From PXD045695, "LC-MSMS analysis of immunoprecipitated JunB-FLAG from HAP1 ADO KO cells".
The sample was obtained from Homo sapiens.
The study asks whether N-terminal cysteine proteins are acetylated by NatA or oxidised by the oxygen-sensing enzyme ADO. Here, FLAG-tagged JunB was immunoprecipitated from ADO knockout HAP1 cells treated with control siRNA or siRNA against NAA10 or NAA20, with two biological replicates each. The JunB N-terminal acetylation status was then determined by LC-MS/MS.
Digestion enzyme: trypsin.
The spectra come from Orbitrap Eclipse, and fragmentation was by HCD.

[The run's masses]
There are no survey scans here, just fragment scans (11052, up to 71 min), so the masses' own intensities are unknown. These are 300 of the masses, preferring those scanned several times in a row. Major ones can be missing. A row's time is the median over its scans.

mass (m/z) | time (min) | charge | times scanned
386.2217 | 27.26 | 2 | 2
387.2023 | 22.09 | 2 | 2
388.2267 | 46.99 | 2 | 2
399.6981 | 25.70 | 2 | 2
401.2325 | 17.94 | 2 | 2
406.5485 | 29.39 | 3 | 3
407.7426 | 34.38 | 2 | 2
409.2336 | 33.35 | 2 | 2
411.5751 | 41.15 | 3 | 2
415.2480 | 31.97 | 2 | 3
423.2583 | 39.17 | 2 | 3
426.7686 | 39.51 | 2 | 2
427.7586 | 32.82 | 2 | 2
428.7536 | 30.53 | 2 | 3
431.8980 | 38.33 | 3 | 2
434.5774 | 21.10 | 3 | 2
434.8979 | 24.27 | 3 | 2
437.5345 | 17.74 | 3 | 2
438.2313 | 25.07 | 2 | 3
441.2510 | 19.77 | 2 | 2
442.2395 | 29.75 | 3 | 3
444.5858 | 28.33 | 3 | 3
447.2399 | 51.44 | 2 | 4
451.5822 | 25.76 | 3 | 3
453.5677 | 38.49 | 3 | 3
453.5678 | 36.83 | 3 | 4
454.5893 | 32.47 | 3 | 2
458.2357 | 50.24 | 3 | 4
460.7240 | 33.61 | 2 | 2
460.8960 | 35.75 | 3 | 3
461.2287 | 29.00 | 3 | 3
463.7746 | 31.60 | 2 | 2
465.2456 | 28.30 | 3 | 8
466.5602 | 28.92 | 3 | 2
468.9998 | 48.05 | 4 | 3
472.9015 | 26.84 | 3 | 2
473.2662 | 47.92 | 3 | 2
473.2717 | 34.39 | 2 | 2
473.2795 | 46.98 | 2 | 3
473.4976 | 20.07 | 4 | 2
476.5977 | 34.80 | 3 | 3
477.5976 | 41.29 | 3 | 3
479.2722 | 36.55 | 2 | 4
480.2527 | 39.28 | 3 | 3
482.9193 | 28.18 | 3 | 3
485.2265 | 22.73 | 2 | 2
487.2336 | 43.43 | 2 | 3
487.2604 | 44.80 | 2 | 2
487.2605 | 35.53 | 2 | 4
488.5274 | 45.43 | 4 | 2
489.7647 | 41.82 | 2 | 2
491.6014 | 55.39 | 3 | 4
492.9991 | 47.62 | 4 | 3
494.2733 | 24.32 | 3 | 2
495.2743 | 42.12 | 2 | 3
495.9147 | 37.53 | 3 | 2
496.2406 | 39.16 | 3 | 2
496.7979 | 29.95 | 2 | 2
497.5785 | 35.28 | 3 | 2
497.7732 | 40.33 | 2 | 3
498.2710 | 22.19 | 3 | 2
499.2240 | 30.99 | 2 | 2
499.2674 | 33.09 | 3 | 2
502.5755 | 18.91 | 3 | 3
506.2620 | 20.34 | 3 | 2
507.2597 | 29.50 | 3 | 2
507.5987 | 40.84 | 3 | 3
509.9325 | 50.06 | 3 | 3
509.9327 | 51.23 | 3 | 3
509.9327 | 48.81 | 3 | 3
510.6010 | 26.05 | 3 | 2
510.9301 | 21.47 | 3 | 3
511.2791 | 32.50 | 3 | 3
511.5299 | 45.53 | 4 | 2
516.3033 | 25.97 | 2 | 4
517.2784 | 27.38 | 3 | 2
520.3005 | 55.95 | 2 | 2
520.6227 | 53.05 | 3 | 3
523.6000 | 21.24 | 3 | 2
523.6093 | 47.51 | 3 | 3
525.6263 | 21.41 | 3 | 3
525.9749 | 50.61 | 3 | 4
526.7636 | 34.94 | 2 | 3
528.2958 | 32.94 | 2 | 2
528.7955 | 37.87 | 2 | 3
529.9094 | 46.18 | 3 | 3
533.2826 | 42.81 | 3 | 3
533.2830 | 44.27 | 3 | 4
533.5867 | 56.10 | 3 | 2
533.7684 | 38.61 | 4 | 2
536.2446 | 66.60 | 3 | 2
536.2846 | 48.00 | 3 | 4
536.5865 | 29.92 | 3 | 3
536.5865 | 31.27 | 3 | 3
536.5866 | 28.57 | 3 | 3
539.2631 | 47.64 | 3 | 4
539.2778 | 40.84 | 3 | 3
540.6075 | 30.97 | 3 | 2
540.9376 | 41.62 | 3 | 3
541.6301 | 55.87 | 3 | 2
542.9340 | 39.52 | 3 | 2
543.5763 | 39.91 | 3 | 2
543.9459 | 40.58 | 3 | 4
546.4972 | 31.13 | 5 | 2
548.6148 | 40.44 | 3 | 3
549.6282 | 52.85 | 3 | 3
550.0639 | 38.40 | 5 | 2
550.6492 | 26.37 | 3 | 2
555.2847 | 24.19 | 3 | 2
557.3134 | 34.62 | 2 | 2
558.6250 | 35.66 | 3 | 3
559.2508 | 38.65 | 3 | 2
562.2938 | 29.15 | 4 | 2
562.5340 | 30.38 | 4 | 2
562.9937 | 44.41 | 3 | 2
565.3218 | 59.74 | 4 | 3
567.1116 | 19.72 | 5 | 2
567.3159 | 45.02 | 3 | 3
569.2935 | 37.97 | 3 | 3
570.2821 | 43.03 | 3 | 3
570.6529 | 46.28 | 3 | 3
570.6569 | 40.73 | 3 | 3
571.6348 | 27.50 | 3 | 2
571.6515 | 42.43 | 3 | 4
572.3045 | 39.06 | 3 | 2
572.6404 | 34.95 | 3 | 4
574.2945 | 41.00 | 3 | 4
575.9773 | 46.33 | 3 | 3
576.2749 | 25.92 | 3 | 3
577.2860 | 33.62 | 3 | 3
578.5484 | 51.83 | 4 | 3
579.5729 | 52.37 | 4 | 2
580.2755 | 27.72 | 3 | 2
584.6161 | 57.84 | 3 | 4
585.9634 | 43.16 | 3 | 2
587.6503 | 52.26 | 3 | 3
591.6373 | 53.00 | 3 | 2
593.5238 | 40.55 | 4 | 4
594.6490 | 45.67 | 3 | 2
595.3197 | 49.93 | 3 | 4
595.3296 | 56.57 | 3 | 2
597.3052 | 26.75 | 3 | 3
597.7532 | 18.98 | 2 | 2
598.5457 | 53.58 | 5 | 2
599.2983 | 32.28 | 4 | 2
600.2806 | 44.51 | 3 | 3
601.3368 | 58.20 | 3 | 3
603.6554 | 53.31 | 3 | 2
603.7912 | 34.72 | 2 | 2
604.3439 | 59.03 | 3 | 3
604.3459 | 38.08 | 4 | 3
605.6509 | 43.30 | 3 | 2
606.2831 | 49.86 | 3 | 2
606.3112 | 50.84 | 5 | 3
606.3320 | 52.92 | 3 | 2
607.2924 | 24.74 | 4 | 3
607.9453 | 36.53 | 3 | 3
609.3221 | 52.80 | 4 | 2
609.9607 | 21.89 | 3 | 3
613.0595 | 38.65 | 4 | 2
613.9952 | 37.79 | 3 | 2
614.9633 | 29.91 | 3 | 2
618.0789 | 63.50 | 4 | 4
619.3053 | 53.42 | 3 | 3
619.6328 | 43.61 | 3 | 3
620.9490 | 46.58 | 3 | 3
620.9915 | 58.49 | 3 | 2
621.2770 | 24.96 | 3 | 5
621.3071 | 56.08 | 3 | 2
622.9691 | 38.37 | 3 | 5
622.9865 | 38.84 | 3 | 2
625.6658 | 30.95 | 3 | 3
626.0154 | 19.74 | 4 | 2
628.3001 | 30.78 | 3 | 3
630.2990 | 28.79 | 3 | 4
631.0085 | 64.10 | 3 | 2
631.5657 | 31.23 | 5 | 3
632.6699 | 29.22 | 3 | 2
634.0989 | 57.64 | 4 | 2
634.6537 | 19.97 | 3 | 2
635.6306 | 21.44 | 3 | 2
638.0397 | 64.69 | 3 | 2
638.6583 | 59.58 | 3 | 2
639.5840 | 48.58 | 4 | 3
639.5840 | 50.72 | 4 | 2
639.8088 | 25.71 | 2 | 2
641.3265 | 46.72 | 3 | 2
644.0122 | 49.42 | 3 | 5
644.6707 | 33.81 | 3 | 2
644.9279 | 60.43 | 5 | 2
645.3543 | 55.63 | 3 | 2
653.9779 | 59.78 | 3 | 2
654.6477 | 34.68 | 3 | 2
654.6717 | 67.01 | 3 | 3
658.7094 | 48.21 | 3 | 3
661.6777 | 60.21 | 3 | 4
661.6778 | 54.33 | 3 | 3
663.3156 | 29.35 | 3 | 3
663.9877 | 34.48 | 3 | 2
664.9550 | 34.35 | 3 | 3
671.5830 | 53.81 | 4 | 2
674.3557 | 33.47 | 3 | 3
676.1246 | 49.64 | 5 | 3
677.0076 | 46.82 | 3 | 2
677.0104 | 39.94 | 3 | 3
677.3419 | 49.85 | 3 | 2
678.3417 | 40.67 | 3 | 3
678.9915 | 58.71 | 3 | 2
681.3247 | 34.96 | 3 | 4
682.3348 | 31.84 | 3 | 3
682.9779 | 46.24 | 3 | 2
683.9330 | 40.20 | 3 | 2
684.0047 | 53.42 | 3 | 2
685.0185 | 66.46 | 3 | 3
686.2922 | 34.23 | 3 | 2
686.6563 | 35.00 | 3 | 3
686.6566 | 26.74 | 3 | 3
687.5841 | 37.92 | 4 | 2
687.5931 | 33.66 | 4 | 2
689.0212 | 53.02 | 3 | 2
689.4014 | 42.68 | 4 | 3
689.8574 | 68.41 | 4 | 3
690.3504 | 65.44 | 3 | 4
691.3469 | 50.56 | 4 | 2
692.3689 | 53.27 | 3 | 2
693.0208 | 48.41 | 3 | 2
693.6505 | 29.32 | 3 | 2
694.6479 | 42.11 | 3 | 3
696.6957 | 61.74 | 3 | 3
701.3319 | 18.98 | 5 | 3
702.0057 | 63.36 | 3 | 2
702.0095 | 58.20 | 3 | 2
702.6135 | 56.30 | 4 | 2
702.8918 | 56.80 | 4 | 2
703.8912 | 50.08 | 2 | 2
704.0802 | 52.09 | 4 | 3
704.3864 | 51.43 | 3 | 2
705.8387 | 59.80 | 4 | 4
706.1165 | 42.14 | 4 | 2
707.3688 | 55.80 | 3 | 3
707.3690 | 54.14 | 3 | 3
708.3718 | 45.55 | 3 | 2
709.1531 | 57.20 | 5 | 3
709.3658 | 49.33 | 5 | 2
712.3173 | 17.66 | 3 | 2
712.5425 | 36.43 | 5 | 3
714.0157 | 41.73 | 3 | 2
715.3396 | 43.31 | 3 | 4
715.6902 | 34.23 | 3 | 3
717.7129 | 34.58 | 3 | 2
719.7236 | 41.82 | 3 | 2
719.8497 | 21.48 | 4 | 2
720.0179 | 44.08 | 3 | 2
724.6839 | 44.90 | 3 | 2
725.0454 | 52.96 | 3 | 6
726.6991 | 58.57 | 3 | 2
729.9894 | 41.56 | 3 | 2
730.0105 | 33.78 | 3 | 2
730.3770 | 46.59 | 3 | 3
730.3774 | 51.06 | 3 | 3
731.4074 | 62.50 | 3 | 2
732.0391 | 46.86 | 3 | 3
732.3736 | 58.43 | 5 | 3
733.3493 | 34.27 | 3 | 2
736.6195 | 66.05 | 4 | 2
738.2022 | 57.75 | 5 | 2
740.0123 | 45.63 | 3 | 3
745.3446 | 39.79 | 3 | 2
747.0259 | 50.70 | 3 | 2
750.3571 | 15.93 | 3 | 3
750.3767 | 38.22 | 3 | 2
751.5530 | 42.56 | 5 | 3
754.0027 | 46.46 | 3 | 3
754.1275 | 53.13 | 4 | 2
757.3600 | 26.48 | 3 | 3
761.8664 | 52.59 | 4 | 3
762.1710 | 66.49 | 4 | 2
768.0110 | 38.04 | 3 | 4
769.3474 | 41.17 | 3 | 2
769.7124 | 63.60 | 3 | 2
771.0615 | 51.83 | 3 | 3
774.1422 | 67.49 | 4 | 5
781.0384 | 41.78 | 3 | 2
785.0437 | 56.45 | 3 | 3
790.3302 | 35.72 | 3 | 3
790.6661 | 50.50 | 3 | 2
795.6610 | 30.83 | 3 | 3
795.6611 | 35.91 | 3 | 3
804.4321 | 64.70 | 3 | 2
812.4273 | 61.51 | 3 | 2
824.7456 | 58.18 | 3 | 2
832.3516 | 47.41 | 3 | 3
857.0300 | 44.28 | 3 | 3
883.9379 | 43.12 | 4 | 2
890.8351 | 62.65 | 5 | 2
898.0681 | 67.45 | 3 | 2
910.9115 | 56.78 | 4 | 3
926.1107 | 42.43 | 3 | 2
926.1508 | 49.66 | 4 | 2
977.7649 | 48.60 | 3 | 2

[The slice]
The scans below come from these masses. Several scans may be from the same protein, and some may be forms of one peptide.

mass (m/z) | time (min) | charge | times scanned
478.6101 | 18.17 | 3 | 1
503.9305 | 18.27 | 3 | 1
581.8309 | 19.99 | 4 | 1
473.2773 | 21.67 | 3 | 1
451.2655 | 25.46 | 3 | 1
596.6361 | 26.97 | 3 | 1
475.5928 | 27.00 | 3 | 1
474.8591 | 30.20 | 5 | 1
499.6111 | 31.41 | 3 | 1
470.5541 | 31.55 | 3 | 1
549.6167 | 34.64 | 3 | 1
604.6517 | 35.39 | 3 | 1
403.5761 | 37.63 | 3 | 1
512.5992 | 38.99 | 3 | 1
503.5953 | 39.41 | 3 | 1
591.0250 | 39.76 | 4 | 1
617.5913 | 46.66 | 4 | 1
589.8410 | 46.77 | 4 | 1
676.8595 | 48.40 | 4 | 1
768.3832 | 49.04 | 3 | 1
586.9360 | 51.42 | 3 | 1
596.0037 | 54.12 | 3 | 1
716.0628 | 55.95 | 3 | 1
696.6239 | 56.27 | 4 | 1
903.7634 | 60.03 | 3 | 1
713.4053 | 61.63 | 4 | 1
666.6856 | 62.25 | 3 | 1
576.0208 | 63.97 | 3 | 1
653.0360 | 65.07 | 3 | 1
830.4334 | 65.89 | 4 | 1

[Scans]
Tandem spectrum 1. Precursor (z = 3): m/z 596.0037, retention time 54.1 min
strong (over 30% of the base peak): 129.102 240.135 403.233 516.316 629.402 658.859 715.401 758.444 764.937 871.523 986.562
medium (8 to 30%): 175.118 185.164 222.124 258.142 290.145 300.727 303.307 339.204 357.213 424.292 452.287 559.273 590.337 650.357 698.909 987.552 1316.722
Annotated peaks:
y(1): 175.118
b(2)-H2O: 240.135
b(2): 258.142
y(2): 290.145
b(3)-H2O: 339.204
b(3): 357.213
y(3): 403.233
b(4)-H2O: 452.287
y(4): 516.316
precursor-NH3^3: 590.337
y(5): 629.402
y(11)^2: 658.859
y(12)^2: 715.401
y(6): 758.444
y(13)^2: 764.937
y(7): 871.523
y(8): 986.562
y(11): 1316.722
Best candidate: EKVISDKDLELLLDR (99%)

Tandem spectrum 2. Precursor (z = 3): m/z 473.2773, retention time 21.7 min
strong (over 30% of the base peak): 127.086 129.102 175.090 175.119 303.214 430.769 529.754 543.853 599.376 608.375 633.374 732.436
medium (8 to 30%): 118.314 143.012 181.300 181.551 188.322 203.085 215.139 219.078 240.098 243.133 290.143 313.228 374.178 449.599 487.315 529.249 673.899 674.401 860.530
Annotated peaks:
a(2): 175.090
y(1): 175.119
b(2): 203.085
EL-CO internal: 215.139
EL internal: 243.133
y(2): 303.214
y(7)^2: 430.769
y(11)^3: 449.599
y(8)^2: 487.315
y(9)^2: 543.853
y(10)-H2O^2: 599.376
y(10)^2: 608.375
y(5): 633.374
y(11)^2: 673.899
y(11)^2 M+1: 674.401
y(6): 732.436
y(7): 860.530
Best candidate: AMELLKVSKDKR (99%)

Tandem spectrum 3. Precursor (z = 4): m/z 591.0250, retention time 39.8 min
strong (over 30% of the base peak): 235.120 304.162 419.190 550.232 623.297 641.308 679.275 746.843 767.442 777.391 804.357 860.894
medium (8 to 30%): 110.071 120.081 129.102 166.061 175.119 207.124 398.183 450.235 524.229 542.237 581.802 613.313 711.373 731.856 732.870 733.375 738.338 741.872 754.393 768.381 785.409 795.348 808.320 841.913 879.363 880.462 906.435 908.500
Annotated peaks:
Imm-H: 110.071
y(1): 175.119
a(2): 207.124
b(2): 235.120
y(2): 304.162
b(3): 398.183
y(3): 419.190
b(5)-H2O: 524.229
b(5): 542.237
y(4): 550.232
a(6): 613.313
b(6)-H2O: 623.297
b(6): 641.308
y(5): 679.275
b(13)-H2O^2: 732.870
b(13)-H2O^2 M+1: 733.375
b(13)^2: 741.872
y(12)^2: 746.843
b(7): 754.393
b(14)-H2O^2: 768.381
b(14)^2: 777.391
y(13)-H2O^2: 795.348
y(13)^2: 804.357
y(6): 808.320
b(15)^2: 841.913
y(14)^2: 860.894
y(7): 879.363
b(16)^2: 906.435
Best candidate: PHYGSVLDNERLTAEEMDER (90%)

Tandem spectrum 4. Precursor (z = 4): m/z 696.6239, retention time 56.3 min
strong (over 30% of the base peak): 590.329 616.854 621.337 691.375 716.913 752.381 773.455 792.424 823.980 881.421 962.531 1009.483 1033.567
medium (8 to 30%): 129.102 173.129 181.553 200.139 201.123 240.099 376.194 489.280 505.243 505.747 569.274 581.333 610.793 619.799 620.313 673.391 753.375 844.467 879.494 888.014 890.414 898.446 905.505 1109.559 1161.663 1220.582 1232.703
Annotated peaks:
IS-CO internal: 173.129
AK internal: 200.139
IS internal: 201.123
y(3): 376.194
y(4): 489.280
b(9)^2: 505.243
b(9)^2 M+1: 505.747
b(10)^2: 569.274
y(11)^2: 581.333
y(5): 590.329
b(11)-H2O^2: 610.793
y(12)^2: 616.854
b(11)^2: 619.799
b(6): 621.337
y(13)^2: 673.391
y(6): 691.375
y(14)^2: 716.913
b(7): 752.381
y(15)^2: 773.455
y(7): 792.424
y(16)^2: 823.980
y(17)-NH3^2: 879.494
b(8): 881.421
y(17)^2: 888.014
y(8): 905.505
y(9): 962.531
b(9): 1009.483
y(10): 1033.567
y(11): 1161.663
b(11)-H2O: 1220.582
y(12): 1232.703
Best candidate: VAIHEAMEQQTISIAKAGITTTLNSR (99%)

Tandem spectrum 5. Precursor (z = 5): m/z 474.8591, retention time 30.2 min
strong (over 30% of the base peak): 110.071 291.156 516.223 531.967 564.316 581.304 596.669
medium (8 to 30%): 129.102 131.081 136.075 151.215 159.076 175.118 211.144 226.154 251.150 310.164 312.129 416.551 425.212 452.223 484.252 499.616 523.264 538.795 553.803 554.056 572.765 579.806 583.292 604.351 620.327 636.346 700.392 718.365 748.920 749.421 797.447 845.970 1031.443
Annotated peaks:
Imm-H: 110.071
a(2): 131.081
b(2): 159.076
y(1): 175.118
LP internal: 211.144
PK internal: 226.154
HL internal: 251.150
y(5)^2: 291.156
SSH internal: 312.129
SSHL internal: 425.212
y(4): 484.252
y(13)^3: 499.616
y(9)^2: 523.264
y(14)^3: 531.967
y(15)^3: 564.316
y(10)^2: 579.806
y(5): 581.304
y(16)^3: 596.669
y(11)^2: 636.346
y(12)^2: 700.392
y(6): 718.365
y(13)^2: 748.920
y(13)^2 M+1: 749.421
y(14)^2: 797.447
y(15)^2: 845.970
Best candidate: GTSSHLPPPPKLLAQQHPPPDR (99%)

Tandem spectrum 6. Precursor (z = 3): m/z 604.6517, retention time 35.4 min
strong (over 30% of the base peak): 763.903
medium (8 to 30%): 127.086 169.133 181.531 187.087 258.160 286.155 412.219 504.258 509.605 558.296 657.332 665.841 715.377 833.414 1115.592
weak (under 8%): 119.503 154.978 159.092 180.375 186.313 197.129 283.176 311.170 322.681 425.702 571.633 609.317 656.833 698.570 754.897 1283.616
Annotated peaks:
Imm-W: 159.092
PV-CO internal: 169.133
PV internal: 197.129
a(2): 258.160
PGK internal: 283.176
b(2): 286.155
PVN internal: 311.170
PVNT internal: 412.219
y(5): 504.258
y(15)^3: 509.605
y(11)^2: 558.296
y(16)^3: 571.633
y(13)-H2O^2: 656.833
y(13)-NH3^2: 657.332
y(13)^2: 665.841
y(14)^2: 715.377
y(15)-H2O^2: 754.897
y(15)^2: 763.903
y(8): 833.414
y(11): 1115.592
Best candidate: VWPVNTPGKSLESQGGR (90%)

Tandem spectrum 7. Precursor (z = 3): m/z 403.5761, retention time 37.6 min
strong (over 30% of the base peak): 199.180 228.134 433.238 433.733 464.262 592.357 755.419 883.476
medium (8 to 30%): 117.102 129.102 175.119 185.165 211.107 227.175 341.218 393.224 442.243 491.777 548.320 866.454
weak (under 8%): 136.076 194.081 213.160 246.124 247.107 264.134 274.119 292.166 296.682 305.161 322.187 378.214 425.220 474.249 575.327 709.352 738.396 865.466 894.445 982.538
Annotated peaks:
Imm-Y: 136.076
y(1): 175.119
LV-CO internal: 185.165
a(2): 199.180
LV internal: 213.160
b(2): 227.175
VQ internal: 228.134
YK internal: 292.166
y(5)^2: 296.682
y(2)-NH3: 305.161
y(2): 322.187
LVQ internal: 341.218
y(6)^2: 378.214
y(3): 393.224
y(7)-NH3^2: 433.733
y(7)^2: 442.243
y(4): 464.262
y(8)^2: 491.777
y(9)^2: 548.320
y(5)-NH3: 575.327
y(5): 592.357
y(6)-NH3: 738.396
y(6): 755.419
y(7)-NH3: 866.454
y(7): 883.476
y(8): 982.538
Best candidate: LLVQYKAAFR (99%)

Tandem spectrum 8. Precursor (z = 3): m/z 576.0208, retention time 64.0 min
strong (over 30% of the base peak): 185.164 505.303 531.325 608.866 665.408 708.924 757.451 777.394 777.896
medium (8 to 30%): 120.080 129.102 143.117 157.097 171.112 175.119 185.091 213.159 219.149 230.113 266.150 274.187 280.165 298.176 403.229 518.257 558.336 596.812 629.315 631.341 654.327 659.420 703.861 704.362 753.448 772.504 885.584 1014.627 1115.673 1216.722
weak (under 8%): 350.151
Annotated peaks:
VA-CO internal: 143.117
PS-CO internal: 157.097
VA internal: 171.112
y(1): 175.119
PS internal: 185.091
a(2): 185.164
b(2): 213.159
LPS-H2O internal: 280.165
LPS internal: 298.176
y(14)^3: 505.303
y(5): 531.325
y(10)^2: 558.336
y(11)^2: 608.866
PSITTE internal: 629.315
y(6): 659.420
y(12)^2: 665.408
y(13)^2: 708.924
y(14)^2: 757.451
y(7): 772.504
y(8): 885.584
y(9): 1014.627
y(10): 1115.673
y(11): 1216.722
Best candidate: VLPSITTEILKSVVAR (99%)

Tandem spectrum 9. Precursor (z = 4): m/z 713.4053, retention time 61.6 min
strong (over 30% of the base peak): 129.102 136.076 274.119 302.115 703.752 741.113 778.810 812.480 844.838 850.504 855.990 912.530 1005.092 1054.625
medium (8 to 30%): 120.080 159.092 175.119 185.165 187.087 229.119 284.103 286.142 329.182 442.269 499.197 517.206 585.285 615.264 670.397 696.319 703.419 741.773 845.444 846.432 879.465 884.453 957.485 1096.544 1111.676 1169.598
Annotated peaks:
Imm-W: 159.092
y(1): 175.119
VE internal: 229.119
a(2): 274.119
b(2)-H2O: 284.103
b(2): 302.115
NTL internal: 329.182
NTLI internal: 442.269
b(4)-H2O: 499.197
b(4): 517.206
y(17)^3: 670.397
y(18)^3: 703.419
y(18)^3 M+1: 703.752
y(19)^3: 741.113
y(20)^3: 778.810
y(13)^2: 812.480
y(22)^3: 850.504
y(14)^2: 855.990
y(15)^2: 912.530
y(17)^2: 1005.092
y(18)^2: 1054.625
Best candidate: DWNTLIVGKLSPWIRPDSKVEKIR (90%)

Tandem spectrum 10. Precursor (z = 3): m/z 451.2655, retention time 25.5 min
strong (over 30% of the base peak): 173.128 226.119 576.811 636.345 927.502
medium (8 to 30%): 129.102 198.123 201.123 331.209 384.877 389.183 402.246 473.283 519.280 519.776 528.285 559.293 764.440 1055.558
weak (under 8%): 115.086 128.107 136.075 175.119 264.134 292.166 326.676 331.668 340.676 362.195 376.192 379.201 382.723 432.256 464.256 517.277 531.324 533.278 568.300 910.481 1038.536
Annotated peaks:
y(1): 175.119
y(4): 432.256
y(5): 531.324
b(6): 636.345
Best candidate: HGLQSLGKVGISR (90%)
Likely interfering peptide: TVPQYKYAAGVR, 3+, precursor 451.58. Ions: b(2) 201.123, y(3) 331.209, y(4) 402.246, y(5) 473.283, y(7) 764.440, y(8) 927.502, y(9) 1055.558

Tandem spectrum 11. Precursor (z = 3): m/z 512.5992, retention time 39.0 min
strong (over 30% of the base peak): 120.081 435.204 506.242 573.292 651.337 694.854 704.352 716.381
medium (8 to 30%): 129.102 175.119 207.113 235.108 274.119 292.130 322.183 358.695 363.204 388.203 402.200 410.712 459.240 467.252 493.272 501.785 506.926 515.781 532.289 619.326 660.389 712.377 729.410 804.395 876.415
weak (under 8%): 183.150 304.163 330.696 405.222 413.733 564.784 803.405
Annotated peaks:
Imm-F: 120.081
y(1): 175.119
y(2): 304.163
b(5)-NH3^2: 322.183
b(5)^2: 330.696
y(6)^2: 358.695
b(6)-NH3^2: 402.200
b(6)^2: 410.712
y(3): 435.204
b(7)^2: 459.240
y(4): 506.242
precursor-NH3^3: 506.926
b(8)^2: 515.781
FRLD internal: 532.289
y(5): 619.326
b(5): 660.389
y(11)^2: 704.352
y(6): 716.381
y(7): 876.415
Best candidate: KFRLDC(+57.02)PLAMER (99%)

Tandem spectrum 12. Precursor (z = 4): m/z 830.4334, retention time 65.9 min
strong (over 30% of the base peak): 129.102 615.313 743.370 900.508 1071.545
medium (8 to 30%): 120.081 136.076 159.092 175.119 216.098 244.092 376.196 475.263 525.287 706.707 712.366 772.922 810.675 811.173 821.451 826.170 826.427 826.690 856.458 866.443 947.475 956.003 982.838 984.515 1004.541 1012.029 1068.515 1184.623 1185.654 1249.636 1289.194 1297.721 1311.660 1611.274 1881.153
Annotated peaks:
Imm-F: 120.081
Imm-Y: 136.076
y(1): 175.119
SQ internal: 216.098
NE internal: 244.092
b(9)^2: 525.287
y(5): 615.313
b(18)^3: 712.366
y(6): 743.370
b(7): 821.451
precursor-NH3^4: 826.170
precursor-NH3^4 M+1: 826.427
y(7): 856.458
b(16)^2: 947.475
y(16)^2: 956.003
y(8): 984.515
y(17)^2: 1004.541
y(9): 1071.545
y(10): 1184.623
y(21)^2: 1249.636
y(11): 1297.721
b(11): 1311.660
Best candidate: KSINYSKIDDFPNELEKLISQIQPEVDR (90%)

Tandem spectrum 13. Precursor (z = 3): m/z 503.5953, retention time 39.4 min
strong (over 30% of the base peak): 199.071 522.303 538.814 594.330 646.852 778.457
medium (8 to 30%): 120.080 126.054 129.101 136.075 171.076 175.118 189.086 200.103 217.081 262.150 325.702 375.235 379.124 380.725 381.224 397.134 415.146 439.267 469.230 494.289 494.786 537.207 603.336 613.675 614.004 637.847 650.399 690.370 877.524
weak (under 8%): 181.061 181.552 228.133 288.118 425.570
Annotated peaks:
Imm-F: 120.080
y(1): 175.118
a(2): 189.086
b(2)-H2O: 199.071
AQ internal: 200.103
b(2): 217.081
QV internal: 228.133
y(2): 262.150
SEA internal: 288.118
y(5)^2: 325.702
y(3): 375.235
y(6)-H2O^2: 380.725
b(4)-H2O: 415.146
y(7)^2: 439.267
y(8)-H2O^2: 494.289
y(8)-NH3^2: 494.786
y(4): 522.303
y(9)^2: 538.814
y(10)-H2O^2: 594.330
y(10)^2: 603.336
y(11)-H2O^2: 637.847
y(11)^2: 646.852
y(5): 650.399
y(12)^2: 690.370
y(6): 778.457
y(7): 877.524
Best candidate: ESSEAQVQKFLSR (99%)

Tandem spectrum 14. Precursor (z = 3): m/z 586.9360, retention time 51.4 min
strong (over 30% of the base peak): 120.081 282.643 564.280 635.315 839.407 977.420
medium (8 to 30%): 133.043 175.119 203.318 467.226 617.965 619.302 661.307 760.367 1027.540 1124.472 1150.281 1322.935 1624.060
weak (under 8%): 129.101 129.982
Annotated peaks:
Imm-F: 120.081
Imm-C(cam): 133.043
y(1): 175.119
y(4)^2: 282.643
y(3): 467.226
y(4): 564.280
y(5): 635.315
b(6): 760.367
y(7): 839.407
b(8): 977.420
Best candidate: DM(+15.99)IREVC(+57.02)GFAPYER (99%)

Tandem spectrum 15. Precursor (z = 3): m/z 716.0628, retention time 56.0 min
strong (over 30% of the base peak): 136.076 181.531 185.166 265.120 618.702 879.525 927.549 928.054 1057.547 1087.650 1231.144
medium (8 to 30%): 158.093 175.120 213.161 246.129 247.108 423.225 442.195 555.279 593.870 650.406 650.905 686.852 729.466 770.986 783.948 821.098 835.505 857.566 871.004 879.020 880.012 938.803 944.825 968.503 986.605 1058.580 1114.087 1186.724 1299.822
Annotated peaks:
Imm-Y: 136.076
y(1)-NH3: 158.093
y(1): 175.120
a(2): 265.120
PSEQ internal: 442.195
PSEQI internal: 555.279
y(10)^2: 593.870
y(16)^3: 618.702
y(11)^2: 650.406
y(11)^2 M+1: 650.905
y(6): 729.466
y(13)^2: 770.986
y(14)^2: 835.505
y(7): 857.566
y(15)^2: 879.020
y(15)^2 M+1: 879.525
y(16)^2: 927.549
y(16)^2 M+1: 928.054
y(8): 986.605
y(9): 1087.650
y(10): 1186.724
y(11): 1299.822
Best candidate: EYPSEQIIVTEKTNILLR (99%)

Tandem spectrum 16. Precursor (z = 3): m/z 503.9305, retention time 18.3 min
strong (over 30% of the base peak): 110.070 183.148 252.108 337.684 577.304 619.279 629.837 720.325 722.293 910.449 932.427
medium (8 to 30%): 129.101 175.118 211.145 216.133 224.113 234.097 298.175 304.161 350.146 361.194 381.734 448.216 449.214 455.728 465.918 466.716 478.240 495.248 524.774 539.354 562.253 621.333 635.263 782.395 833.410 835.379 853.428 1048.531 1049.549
Annotated peaks:
Imm-H: 110.070
y(1): 175.118
PL-CO internal: 183.148
PL internal: 211.145
SK internal: 216.133
a(3): 224.113
b(3)-H2O: 234.097
b(3): 252.108
PLS internal: 298.175
y(2): 304.161
y(4): 448.216
y(13)^3: 465.918
y(10)^2: 524.774
PLSKI internal: 539.354
y(5): 562.253
y(6): 619.279
y(12)-NH3^2: 621.333
y(12)^2: 629.837
y(7): 720.325
y(8): 833.410
y(10): 1048.531
Best candidate: GGHPLSKITGNSGER (99%)
Likely interfering peptide: KPDHVPISSEDER, 3+, precursor 503.58. Ions: b(4) 478.240, b(5) 577.304, y(5) 635.263, y(6) 722.293, y(7) 835.379, y(8) 932.427

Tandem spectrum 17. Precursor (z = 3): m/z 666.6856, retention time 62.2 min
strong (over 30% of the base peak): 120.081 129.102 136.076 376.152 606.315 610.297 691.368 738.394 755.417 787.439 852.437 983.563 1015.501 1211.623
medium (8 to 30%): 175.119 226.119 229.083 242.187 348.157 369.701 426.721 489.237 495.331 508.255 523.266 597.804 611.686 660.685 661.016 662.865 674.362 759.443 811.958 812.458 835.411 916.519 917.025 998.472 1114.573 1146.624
Annotated peaks:
Imm-F: 120.081
Imm-Y: 136.076
y(1): 175.119
b(2): 229.083
LK internal: 242.187
a(3): 348.157
y(6)^2: 369.701
b(3): 376.152
y(7)^2: 426.721
b(4): 489.237
y(8)^2: 508.255
y(4): 523.266
y(10)-NH3^2: 597.804
y(10)^2: 606.315
y(5): 610.297
precursor-H2O^3: 660.685
precursor-NH3^3: 661.016
y(12)^2: 691.368
y(6): 738.394
y(13)^2: 755.417
a(7): 759.443
b(7): 787.439
y(14)^2: 811.958
y(14)^2 M+1: 812.458
y(7)-NH3: 835.411
y(7): 852.437
b(9): 983.563
y(8)-NH3: 998.472
y(8): 1015.501
y(9): 1114.573
b(10): 1146.624
y(10): 1211.623
Best candidate: (+42.01)-ADFLKGLPVYNKSNFSR (99%)

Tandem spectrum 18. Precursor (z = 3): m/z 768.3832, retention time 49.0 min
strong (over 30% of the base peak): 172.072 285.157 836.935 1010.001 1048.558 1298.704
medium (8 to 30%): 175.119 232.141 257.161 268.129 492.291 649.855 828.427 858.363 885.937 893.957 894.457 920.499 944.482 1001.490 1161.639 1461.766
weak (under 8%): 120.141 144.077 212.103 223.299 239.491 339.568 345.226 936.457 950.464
Annotated peaks:
a(2): 144.077
b(2): 172.072
y(1): 175.119
NP internal: 212.103
y(2): 232.141
a(3): 257.161
b(3)-NH3: 268.129
b(3): 285.157
y(3): 345.226
y(4): 492.291
y(11)^2: 649.855
y(14)-NH3^2: 828.427
y(14)^2: 836.935
y(15)^2: 893.957
y(15)^2 M+1: 894.457
y(8): 920.499
y(16)^2: 944.482
y(17)-NH3^2: 1001.490
y(17)^2: 1010.001
y(9): 1048.558
y(10): 1161.639
y(11): 1298.704
y(12): 1461.766
Best candidate: NGIMTNPNYHLQSNQVFLGR (99%)

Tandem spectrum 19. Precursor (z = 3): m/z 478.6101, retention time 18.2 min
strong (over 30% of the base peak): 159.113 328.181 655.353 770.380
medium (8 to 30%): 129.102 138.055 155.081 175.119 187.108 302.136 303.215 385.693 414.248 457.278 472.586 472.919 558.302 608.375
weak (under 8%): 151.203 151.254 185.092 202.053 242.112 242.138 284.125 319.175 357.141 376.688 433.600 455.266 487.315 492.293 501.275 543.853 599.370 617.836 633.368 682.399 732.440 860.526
Relative to scan 2, the neutral mass is about 16.00 Da heavier. Recurring here: that scan's y(1), y(2), y(5), y(6), y(7), y(8)^2, y(9)^2 and y(10)^2.
Annotated peaks:
b(2)-CH4SO: 155.081
y(1): 175.119
b(3)-CH4SO: 284.125
y(2): 303.215
precursor-CH4SO^3: 457.278
y(8)^2: 487.315
y(9)^2: 543.853
y(10)-H2O^2: 599.370
y(10)^2: 608.375
y(5): 633.368
y(6): 732.440
y(7): 860.526
Best candidate: AM(+15.99)ELLKVSKDKR (99%)
Likely interfering peptide: SVDPGSPAAR, 2+, precursor 478.74. Ions: b(2) 187.108, b(3) 302.136, y(4) 414.248, y(5) 501.275, y(6) 558.302, y(7) 655.353, y(8) 770.380

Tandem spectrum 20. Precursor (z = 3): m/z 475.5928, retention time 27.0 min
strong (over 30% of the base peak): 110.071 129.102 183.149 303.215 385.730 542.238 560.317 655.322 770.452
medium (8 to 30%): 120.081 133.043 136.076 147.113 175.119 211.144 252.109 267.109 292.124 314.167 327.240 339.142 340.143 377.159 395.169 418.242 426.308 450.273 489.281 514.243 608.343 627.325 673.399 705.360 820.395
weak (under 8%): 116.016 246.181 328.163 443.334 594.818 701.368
Annotated peaks:
Imm-H: 110.071
Imm-F: 120.081
y(1): 175.119
IP-CO internal: 183.149
IP internal: 211.144
b(2): 267.109
y(2): 303.215
b(5)^2: 328.163
b(3)-H2O: 377.159
y(7)^2: 385.730
b(3): 395.169
y(3): 418.242
y(4): 489.281
a(4): 514.243
b(4): 542.238
y(5): 560.317
a(5): 627.325
b(5): 655.322
y(6): 673.399
y(7): 770.452
Best candidate: HEQFIPIAADKR (99%)

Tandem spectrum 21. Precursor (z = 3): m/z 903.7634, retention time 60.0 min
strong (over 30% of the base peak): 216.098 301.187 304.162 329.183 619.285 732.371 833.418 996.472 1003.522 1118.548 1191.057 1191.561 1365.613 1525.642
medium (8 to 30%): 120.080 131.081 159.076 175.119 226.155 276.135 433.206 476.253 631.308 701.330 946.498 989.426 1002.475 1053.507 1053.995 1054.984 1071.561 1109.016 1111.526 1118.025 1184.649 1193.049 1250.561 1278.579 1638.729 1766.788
Annotated peaks:
Imm-F: 120.080
a(2): 131.081
b(2): 159.076
y(1): 175.119
b(3): 216.098
PK internal: 226.155
FQ internal: 276.135
a(4): 301.187
y(2): 304.162
b(4): 329.183
y(3): 433.206
b(5): 476.253
y(4): 619.285
b(7)-NH3: 701.330
y(5): 732.371
y(6): 833.418
y(7): 946.498
y(16)^2: 996.472
y(8): 1003.522
b(10): 1071.561
y(18)-NH3^2: 1109.016
y(9): 1118.548
b(11): 1184.649
y(19)^2: 1191.057
y(19)^2 M+1: 1191.561
y(10): 1278.579
y(11): 1365.613
y(12): 1525.642
y(13): 1638.729
y(14): 1766.788
Best candidate: SAGLFQNPKQIC(+57.02)SC(+57.02)DGLTIWEER (99%)

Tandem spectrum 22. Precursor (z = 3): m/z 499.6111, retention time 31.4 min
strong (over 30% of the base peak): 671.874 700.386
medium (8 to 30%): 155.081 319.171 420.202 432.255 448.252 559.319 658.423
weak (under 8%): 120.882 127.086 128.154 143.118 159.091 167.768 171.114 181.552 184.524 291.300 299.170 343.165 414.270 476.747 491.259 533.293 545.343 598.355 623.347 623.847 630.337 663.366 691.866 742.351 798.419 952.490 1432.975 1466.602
Annotated peaks:
a(2): 127.086
b(2): 155.081
y(3): 319.171
b(8)^2: 420.202
y(4): 432.255
y(12)^3: 448.252
b(9)^2: 476.747
b(10)^2: 533.293
y(5): 545.343
y(10)^2: 559.319
y(11)^2: 623.347
y(11)^2 M+1: 623.847
y(6): 658.423
y(12)-NH3^2: 663.366
y(12)^2: 671.874
y(13)-NH3^2: 691.866
y(13)^2: 700.386
b(9): 952.490
Best candidate: PGPQTRSDLLLSGR (99%)

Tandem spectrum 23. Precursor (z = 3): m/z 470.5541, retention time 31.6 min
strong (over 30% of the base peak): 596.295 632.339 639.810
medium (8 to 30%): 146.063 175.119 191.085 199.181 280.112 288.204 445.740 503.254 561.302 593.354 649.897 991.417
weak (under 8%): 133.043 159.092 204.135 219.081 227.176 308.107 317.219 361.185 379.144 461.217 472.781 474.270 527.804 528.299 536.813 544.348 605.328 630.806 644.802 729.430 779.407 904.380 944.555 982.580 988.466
Annotated peaks:
Imm-W: 159.092
y(1): 175.119
a(2): 191.085
b(2): 219.081
y(2): 288.204
y(7)^2: 445.740
y(8)^2: 503.254
y(9)^2: 596.295
y(5): 605.328
y(10)-H2O^2: 630.806
y(10)^2: 639.810
y(8)-NH3: 988.466
Best candidate: MSWDRESTEIR (99%)

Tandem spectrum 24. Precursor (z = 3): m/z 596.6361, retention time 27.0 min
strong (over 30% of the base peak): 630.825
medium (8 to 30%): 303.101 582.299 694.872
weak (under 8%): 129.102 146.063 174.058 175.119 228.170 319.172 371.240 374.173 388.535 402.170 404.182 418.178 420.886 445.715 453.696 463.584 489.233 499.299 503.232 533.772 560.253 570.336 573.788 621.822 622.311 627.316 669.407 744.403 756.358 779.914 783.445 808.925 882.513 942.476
Annotated peaks:
y(1): 175.119
y(3): 371.240
b(8)^2: 418.178
b(9)^2: 453.696
y(4): 499.299
b(10)^2: 503.232
b(11)^2: 560.253
y(5): 570.336
y(6): 669.407
y(14)^2: 779.914
y(7): 783.445
y(8): 882.513
Best candidate: GGDPSHFHAVNVAQPVR (90%)

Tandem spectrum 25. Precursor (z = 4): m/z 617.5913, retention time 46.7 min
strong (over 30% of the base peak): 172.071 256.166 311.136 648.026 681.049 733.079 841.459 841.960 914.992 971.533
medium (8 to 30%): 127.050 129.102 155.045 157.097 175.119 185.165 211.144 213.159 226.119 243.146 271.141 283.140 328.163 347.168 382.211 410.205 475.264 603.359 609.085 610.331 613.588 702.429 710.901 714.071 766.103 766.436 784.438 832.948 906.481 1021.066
Annotated peaks: no ion series assigned
Best candidate: unassigned

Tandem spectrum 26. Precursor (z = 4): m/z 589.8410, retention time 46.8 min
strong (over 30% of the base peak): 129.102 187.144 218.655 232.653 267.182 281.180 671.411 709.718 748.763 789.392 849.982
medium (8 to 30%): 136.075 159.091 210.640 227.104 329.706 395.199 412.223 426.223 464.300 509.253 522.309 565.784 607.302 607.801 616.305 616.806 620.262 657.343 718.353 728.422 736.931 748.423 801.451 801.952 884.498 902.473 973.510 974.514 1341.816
Annotated peaks:
b(4)^2: 232.653
b(5)^2: 281.180
b(6)^2: 329.706
b(4): 464.300
y(12)^2: 671.411
y(13)-NH3^2: 728.422
y(13)^2: 736.931
y(20)^3: 748.423
y(20)^3 M+1: 748.763
y(14)^2: 801.451
y(14)^2 M+1: 801.952
y(15)^2: 849.982
b(8): 884.498
y(12): 1341.816
Best candidate: LPRPPPPEMPESLKKKLGLTQ (90%)

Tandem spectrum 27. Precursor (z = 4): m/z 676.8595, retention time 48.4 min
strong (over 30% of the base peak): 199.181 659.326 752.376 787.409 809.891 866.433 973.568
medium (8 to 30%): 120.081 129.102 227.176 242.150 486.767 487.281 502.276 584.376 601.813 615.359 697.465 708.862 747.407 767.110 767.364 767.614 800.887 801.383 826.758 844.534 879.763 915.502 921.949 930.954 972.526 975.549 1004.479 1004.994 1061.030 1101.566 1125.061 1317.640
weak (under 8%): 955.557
Annotated peaks:
Imm-F: 120.081
a(2): 199.181
b(2): 227.176
QL internal: 242.150
y(9)^2: 486.767
y(4): 502.276
b(5): 584.376
y(11)^2: 601.813
y(5): 615.359
y(12)^2: 659.326
b(6): 697.465
y(13)^2: 708.862
y(14)^2: 752.376
y(7): 787.409
y(15)-H2O^2: 800.887
y(15)-NH3^2: 801.383
y(15)^2: 809.891
y(22)^3: 826.758
b(7): 844.534
y(16)^2: 866.433
y(8): 915.502
y(17)-H2O^2: 921.949
y(17)^2: 930.954
b(8)-H2O: 955.557
y(9): 972.526
b(8): 973.568
y(18)^2: 1004.479
y(19)^2: 1061.030
y(10): 1101.566
y(20)^2: 1125.061
y(12): 1317.640
Best candidate: ILTKQLFEIDSVDTEGKGDIQQAR (99%)

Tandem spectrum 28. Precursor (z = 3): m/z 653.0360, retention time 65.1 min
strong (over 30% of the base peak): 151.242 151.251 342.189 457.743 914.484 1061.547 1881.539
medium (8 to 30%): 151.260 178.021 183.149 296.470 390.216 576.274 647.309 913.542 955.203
Annotated peaks:
b(3): 342.189
y(3): 390.216
y(9)^2: 457.743
y(5): 576.274
y(6): 647.309
y(17)^2: 913.542
y(9): 914.484
y(10): 1061.547
Best candidate: MPILISKIFPGLAADQSR (90%)

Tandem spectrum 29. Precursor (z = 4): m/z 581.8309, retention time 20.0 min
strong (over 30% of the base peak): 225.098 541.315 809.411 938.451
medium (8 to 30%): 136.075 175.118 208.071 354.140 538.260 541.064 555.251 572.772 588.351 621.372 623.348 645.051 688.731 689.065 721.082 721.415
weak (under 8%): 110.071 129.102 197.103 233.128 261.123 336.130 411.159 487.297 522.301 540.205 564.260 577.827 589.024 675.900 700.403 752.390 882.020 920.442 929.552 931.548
Annotated peaks:
Imm-H: 110.071
Imm-Y: 136.075
y(1): 175.118
a(2): 233.128
b(2): 261.123
y(4): 487.297
y(20)^4: 541.064
y(20)^4 M+1: 541.315
y(16)^3: 588.351
y(17)^3: 621.372
y(18)^3: 645.051
y(12)^2: 675.900
y(19)^3: 688.731
y(19)^3 M+1: 689.065
y(6): 700.403
y(20)^3: 721.082
y(20)^3 M+1: 721.415
y(16)^2: 882.020
y(8): 929.552
y(17)^2: 931.548
Best candidate: YPMAVGLNKGHKVTKNVSKPR (99%)
Likely interfering peptide: SHEGETAYIR, 2+, precursor 581.78. Ions: b(2) 225.098, b(3) 354.140, b(4) 411.159, y(4) 522.301, b(5) 540.205, y(5) 623.348, y(6) 752.390, y(7) 809.411, y(8) 938.451

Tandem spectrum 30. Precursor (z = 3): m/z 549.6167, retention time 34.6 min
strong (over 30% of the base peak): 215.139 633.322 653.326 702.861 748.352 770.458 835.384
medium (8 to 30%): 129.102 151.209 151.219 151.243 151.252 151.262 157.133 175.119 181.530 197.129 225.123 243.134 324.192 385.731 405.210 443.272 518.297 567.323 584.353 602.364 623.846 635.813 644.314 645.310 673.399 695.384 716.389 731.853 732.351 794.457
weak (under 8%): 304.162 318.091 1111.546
Annotated peaks:
y(1): 175.119
a(2): 215.139
b(2)-H2O: 225.123
b(2): 243.134
y(2): 304.162
b(3)-H2O: 324.192
y(3): 405.210
y(4): 518.297
b(5)-H2O: 567.323
y(5): 633.322
y(11)-H2O^2: 644.314
y(11)^2: 653.326
b(6)-H2O: 695.384
y(12)^2: 702.861
y(6): 748.352
b(7)-H2O: 794.457
y(7): 835.384
b(10)-H2O: 1111.546
Best candidate: ELVSRQVSDDLTER (99%)

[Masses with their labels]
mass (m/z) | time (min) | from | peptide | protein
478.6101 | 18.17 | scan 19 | AM(+15.99)ELLKVSKDKR | RPL36
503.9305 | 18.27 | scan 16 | GGHPLSKITGNSGER | CCS
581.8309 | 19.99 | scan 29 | YPMAVGLNKGHKVTKNVSKPR | RPL36
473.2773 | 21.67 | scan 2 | AMELLKVSKDKR | RPL36
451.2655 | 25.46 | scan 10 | HGLQSLGKVGISR | PRRC2C
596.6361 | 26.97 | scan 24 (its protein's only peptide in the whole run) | GGDPSHFHAVNVAQPVR | DGCR2 (rests on one peptide)
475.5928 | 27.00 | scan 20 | HEQFIPIAADKR | PRRC2C
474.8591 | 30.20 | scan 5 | GTSSHLPPPPKLLAQQHPPPDR | PRRC2C
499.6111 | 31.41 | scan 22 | PGPQTRSDLLLSGR | PRMT5
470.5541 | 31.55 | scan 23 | MSWDRESTEIR | HELLS
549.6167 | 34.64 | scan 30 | ELVSRQVSDDLTER | PHB1
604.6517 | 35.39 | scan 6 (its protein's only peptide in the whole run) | VWPVNTPGKSLESQGGR | CWF19L2 (rests on one peptide)
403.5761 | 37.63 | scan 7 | LLVQYKAAFR | VPS28
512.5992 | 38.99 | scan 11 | KFRLDC(+57.02)PLAMER | VPS28
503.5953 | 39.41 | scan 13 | ESSEAQVQKFLSR | PRRC2C
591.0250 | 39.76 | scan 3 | PHYGSVLDNERLTAEEMDER | -
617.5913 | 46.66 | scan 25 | unknown | -
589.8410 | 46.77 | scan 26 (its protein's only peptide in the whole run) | LPRPPPPEMPESLKKKLGLTQ | SLC25A3 (rests on one peptide)
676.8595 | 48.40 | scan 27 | ILTKQLFEIDSVDTEGKGDIQQAR | BAG5
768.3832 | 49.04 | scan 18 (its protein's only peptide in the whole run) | NGIMTNPNYHLQSNQVFLGR | ANKRD50 (rests on one peptide)
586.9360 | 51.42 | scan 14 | DM(+15.99)IREVC(+57.02)GFAPYER | RPL36
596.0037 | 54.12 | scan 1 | EKVISDKDLELLLDR | HELLS
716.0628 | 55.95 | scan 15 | EYPSEQIIVTEKTNILLR | DDA1
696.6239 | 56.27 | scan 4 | VAIHEAMEQQTISIAKAGITTTLNSR | MCM5
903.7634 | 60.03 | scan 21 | SAGLFQNPKQIC(+57.02)SC(+57.02)DGLTIWEER | CCS
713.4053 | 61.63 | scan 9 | DWNTLIVGKLSPWIRPDSKVEKIR | PRMT5
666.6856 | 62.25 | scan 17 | (+42.01)-ADFLKGLPVYNKSNFSR | DDA1
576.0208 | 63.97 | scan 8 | VLPSITTEILKSVVAR | PHB1
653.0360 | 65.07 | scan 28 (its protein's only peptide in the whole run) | MPILISKIFPGLAADQSR | SNTB2 (rests on one peptide)
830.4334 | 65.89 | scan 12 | KSINYSKIDDFPNELEKLISQIQPEVDR | HELLS

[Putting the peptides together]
- Scans 1, 12 and 23: 3 peptides of Lymphoid-specific helicase (HELLS, Q9NRZ9). These scans cover residues 54-64, 514-541 and 789-803 of its 838 residues.
- Scans 2, 14, 19 and 29: 3 peptides of Large ribosomal subunit protein eL36 (RPL36, Q9Y3U8). These scans cover residues 5-25, 42-55 and 57-68 of its 105 residues.
- Scans 5, 10, 13 and 20: 4 peptides of Protein PRRC2C (PRRC2C, Q9Y520). These scans cover residues 40-52, 401-422, 865-877 and 1394-1405 of its 2896 residues.
- Scans 7 and 11: 2 peptides of Vacuolar protein sorting-associated protein 28 homolog (VPS28, Q9UK41). These scans cover residues 73-82 and 98-109 of its 221 residues.
- Scans 8 and 30: 2 peptides of Prohibitin 1 (PHB1, P35232). These scans cover residues 118-133 and 144-157 of its 272 residues.
- Scans 9 and 22: 2 peptides of Protein arginine N-methyltransferase 5 (PRMT5, O14744). These scans cover residues 63-100 of its 637 residues.
- Scans 15 and 17: 2 peptides of DET1- and DDB1-associated protein 1 (DDA1, Q9BW61). These scans cover residues 2-18 and 40-57 of its 102 residues.
- Scans 16 and 21: 2 peptides of Copper chaperone for superoxide dismutase (CCS, O14618). These scans cover residues 210-224 and 233-255 of its 274 residues.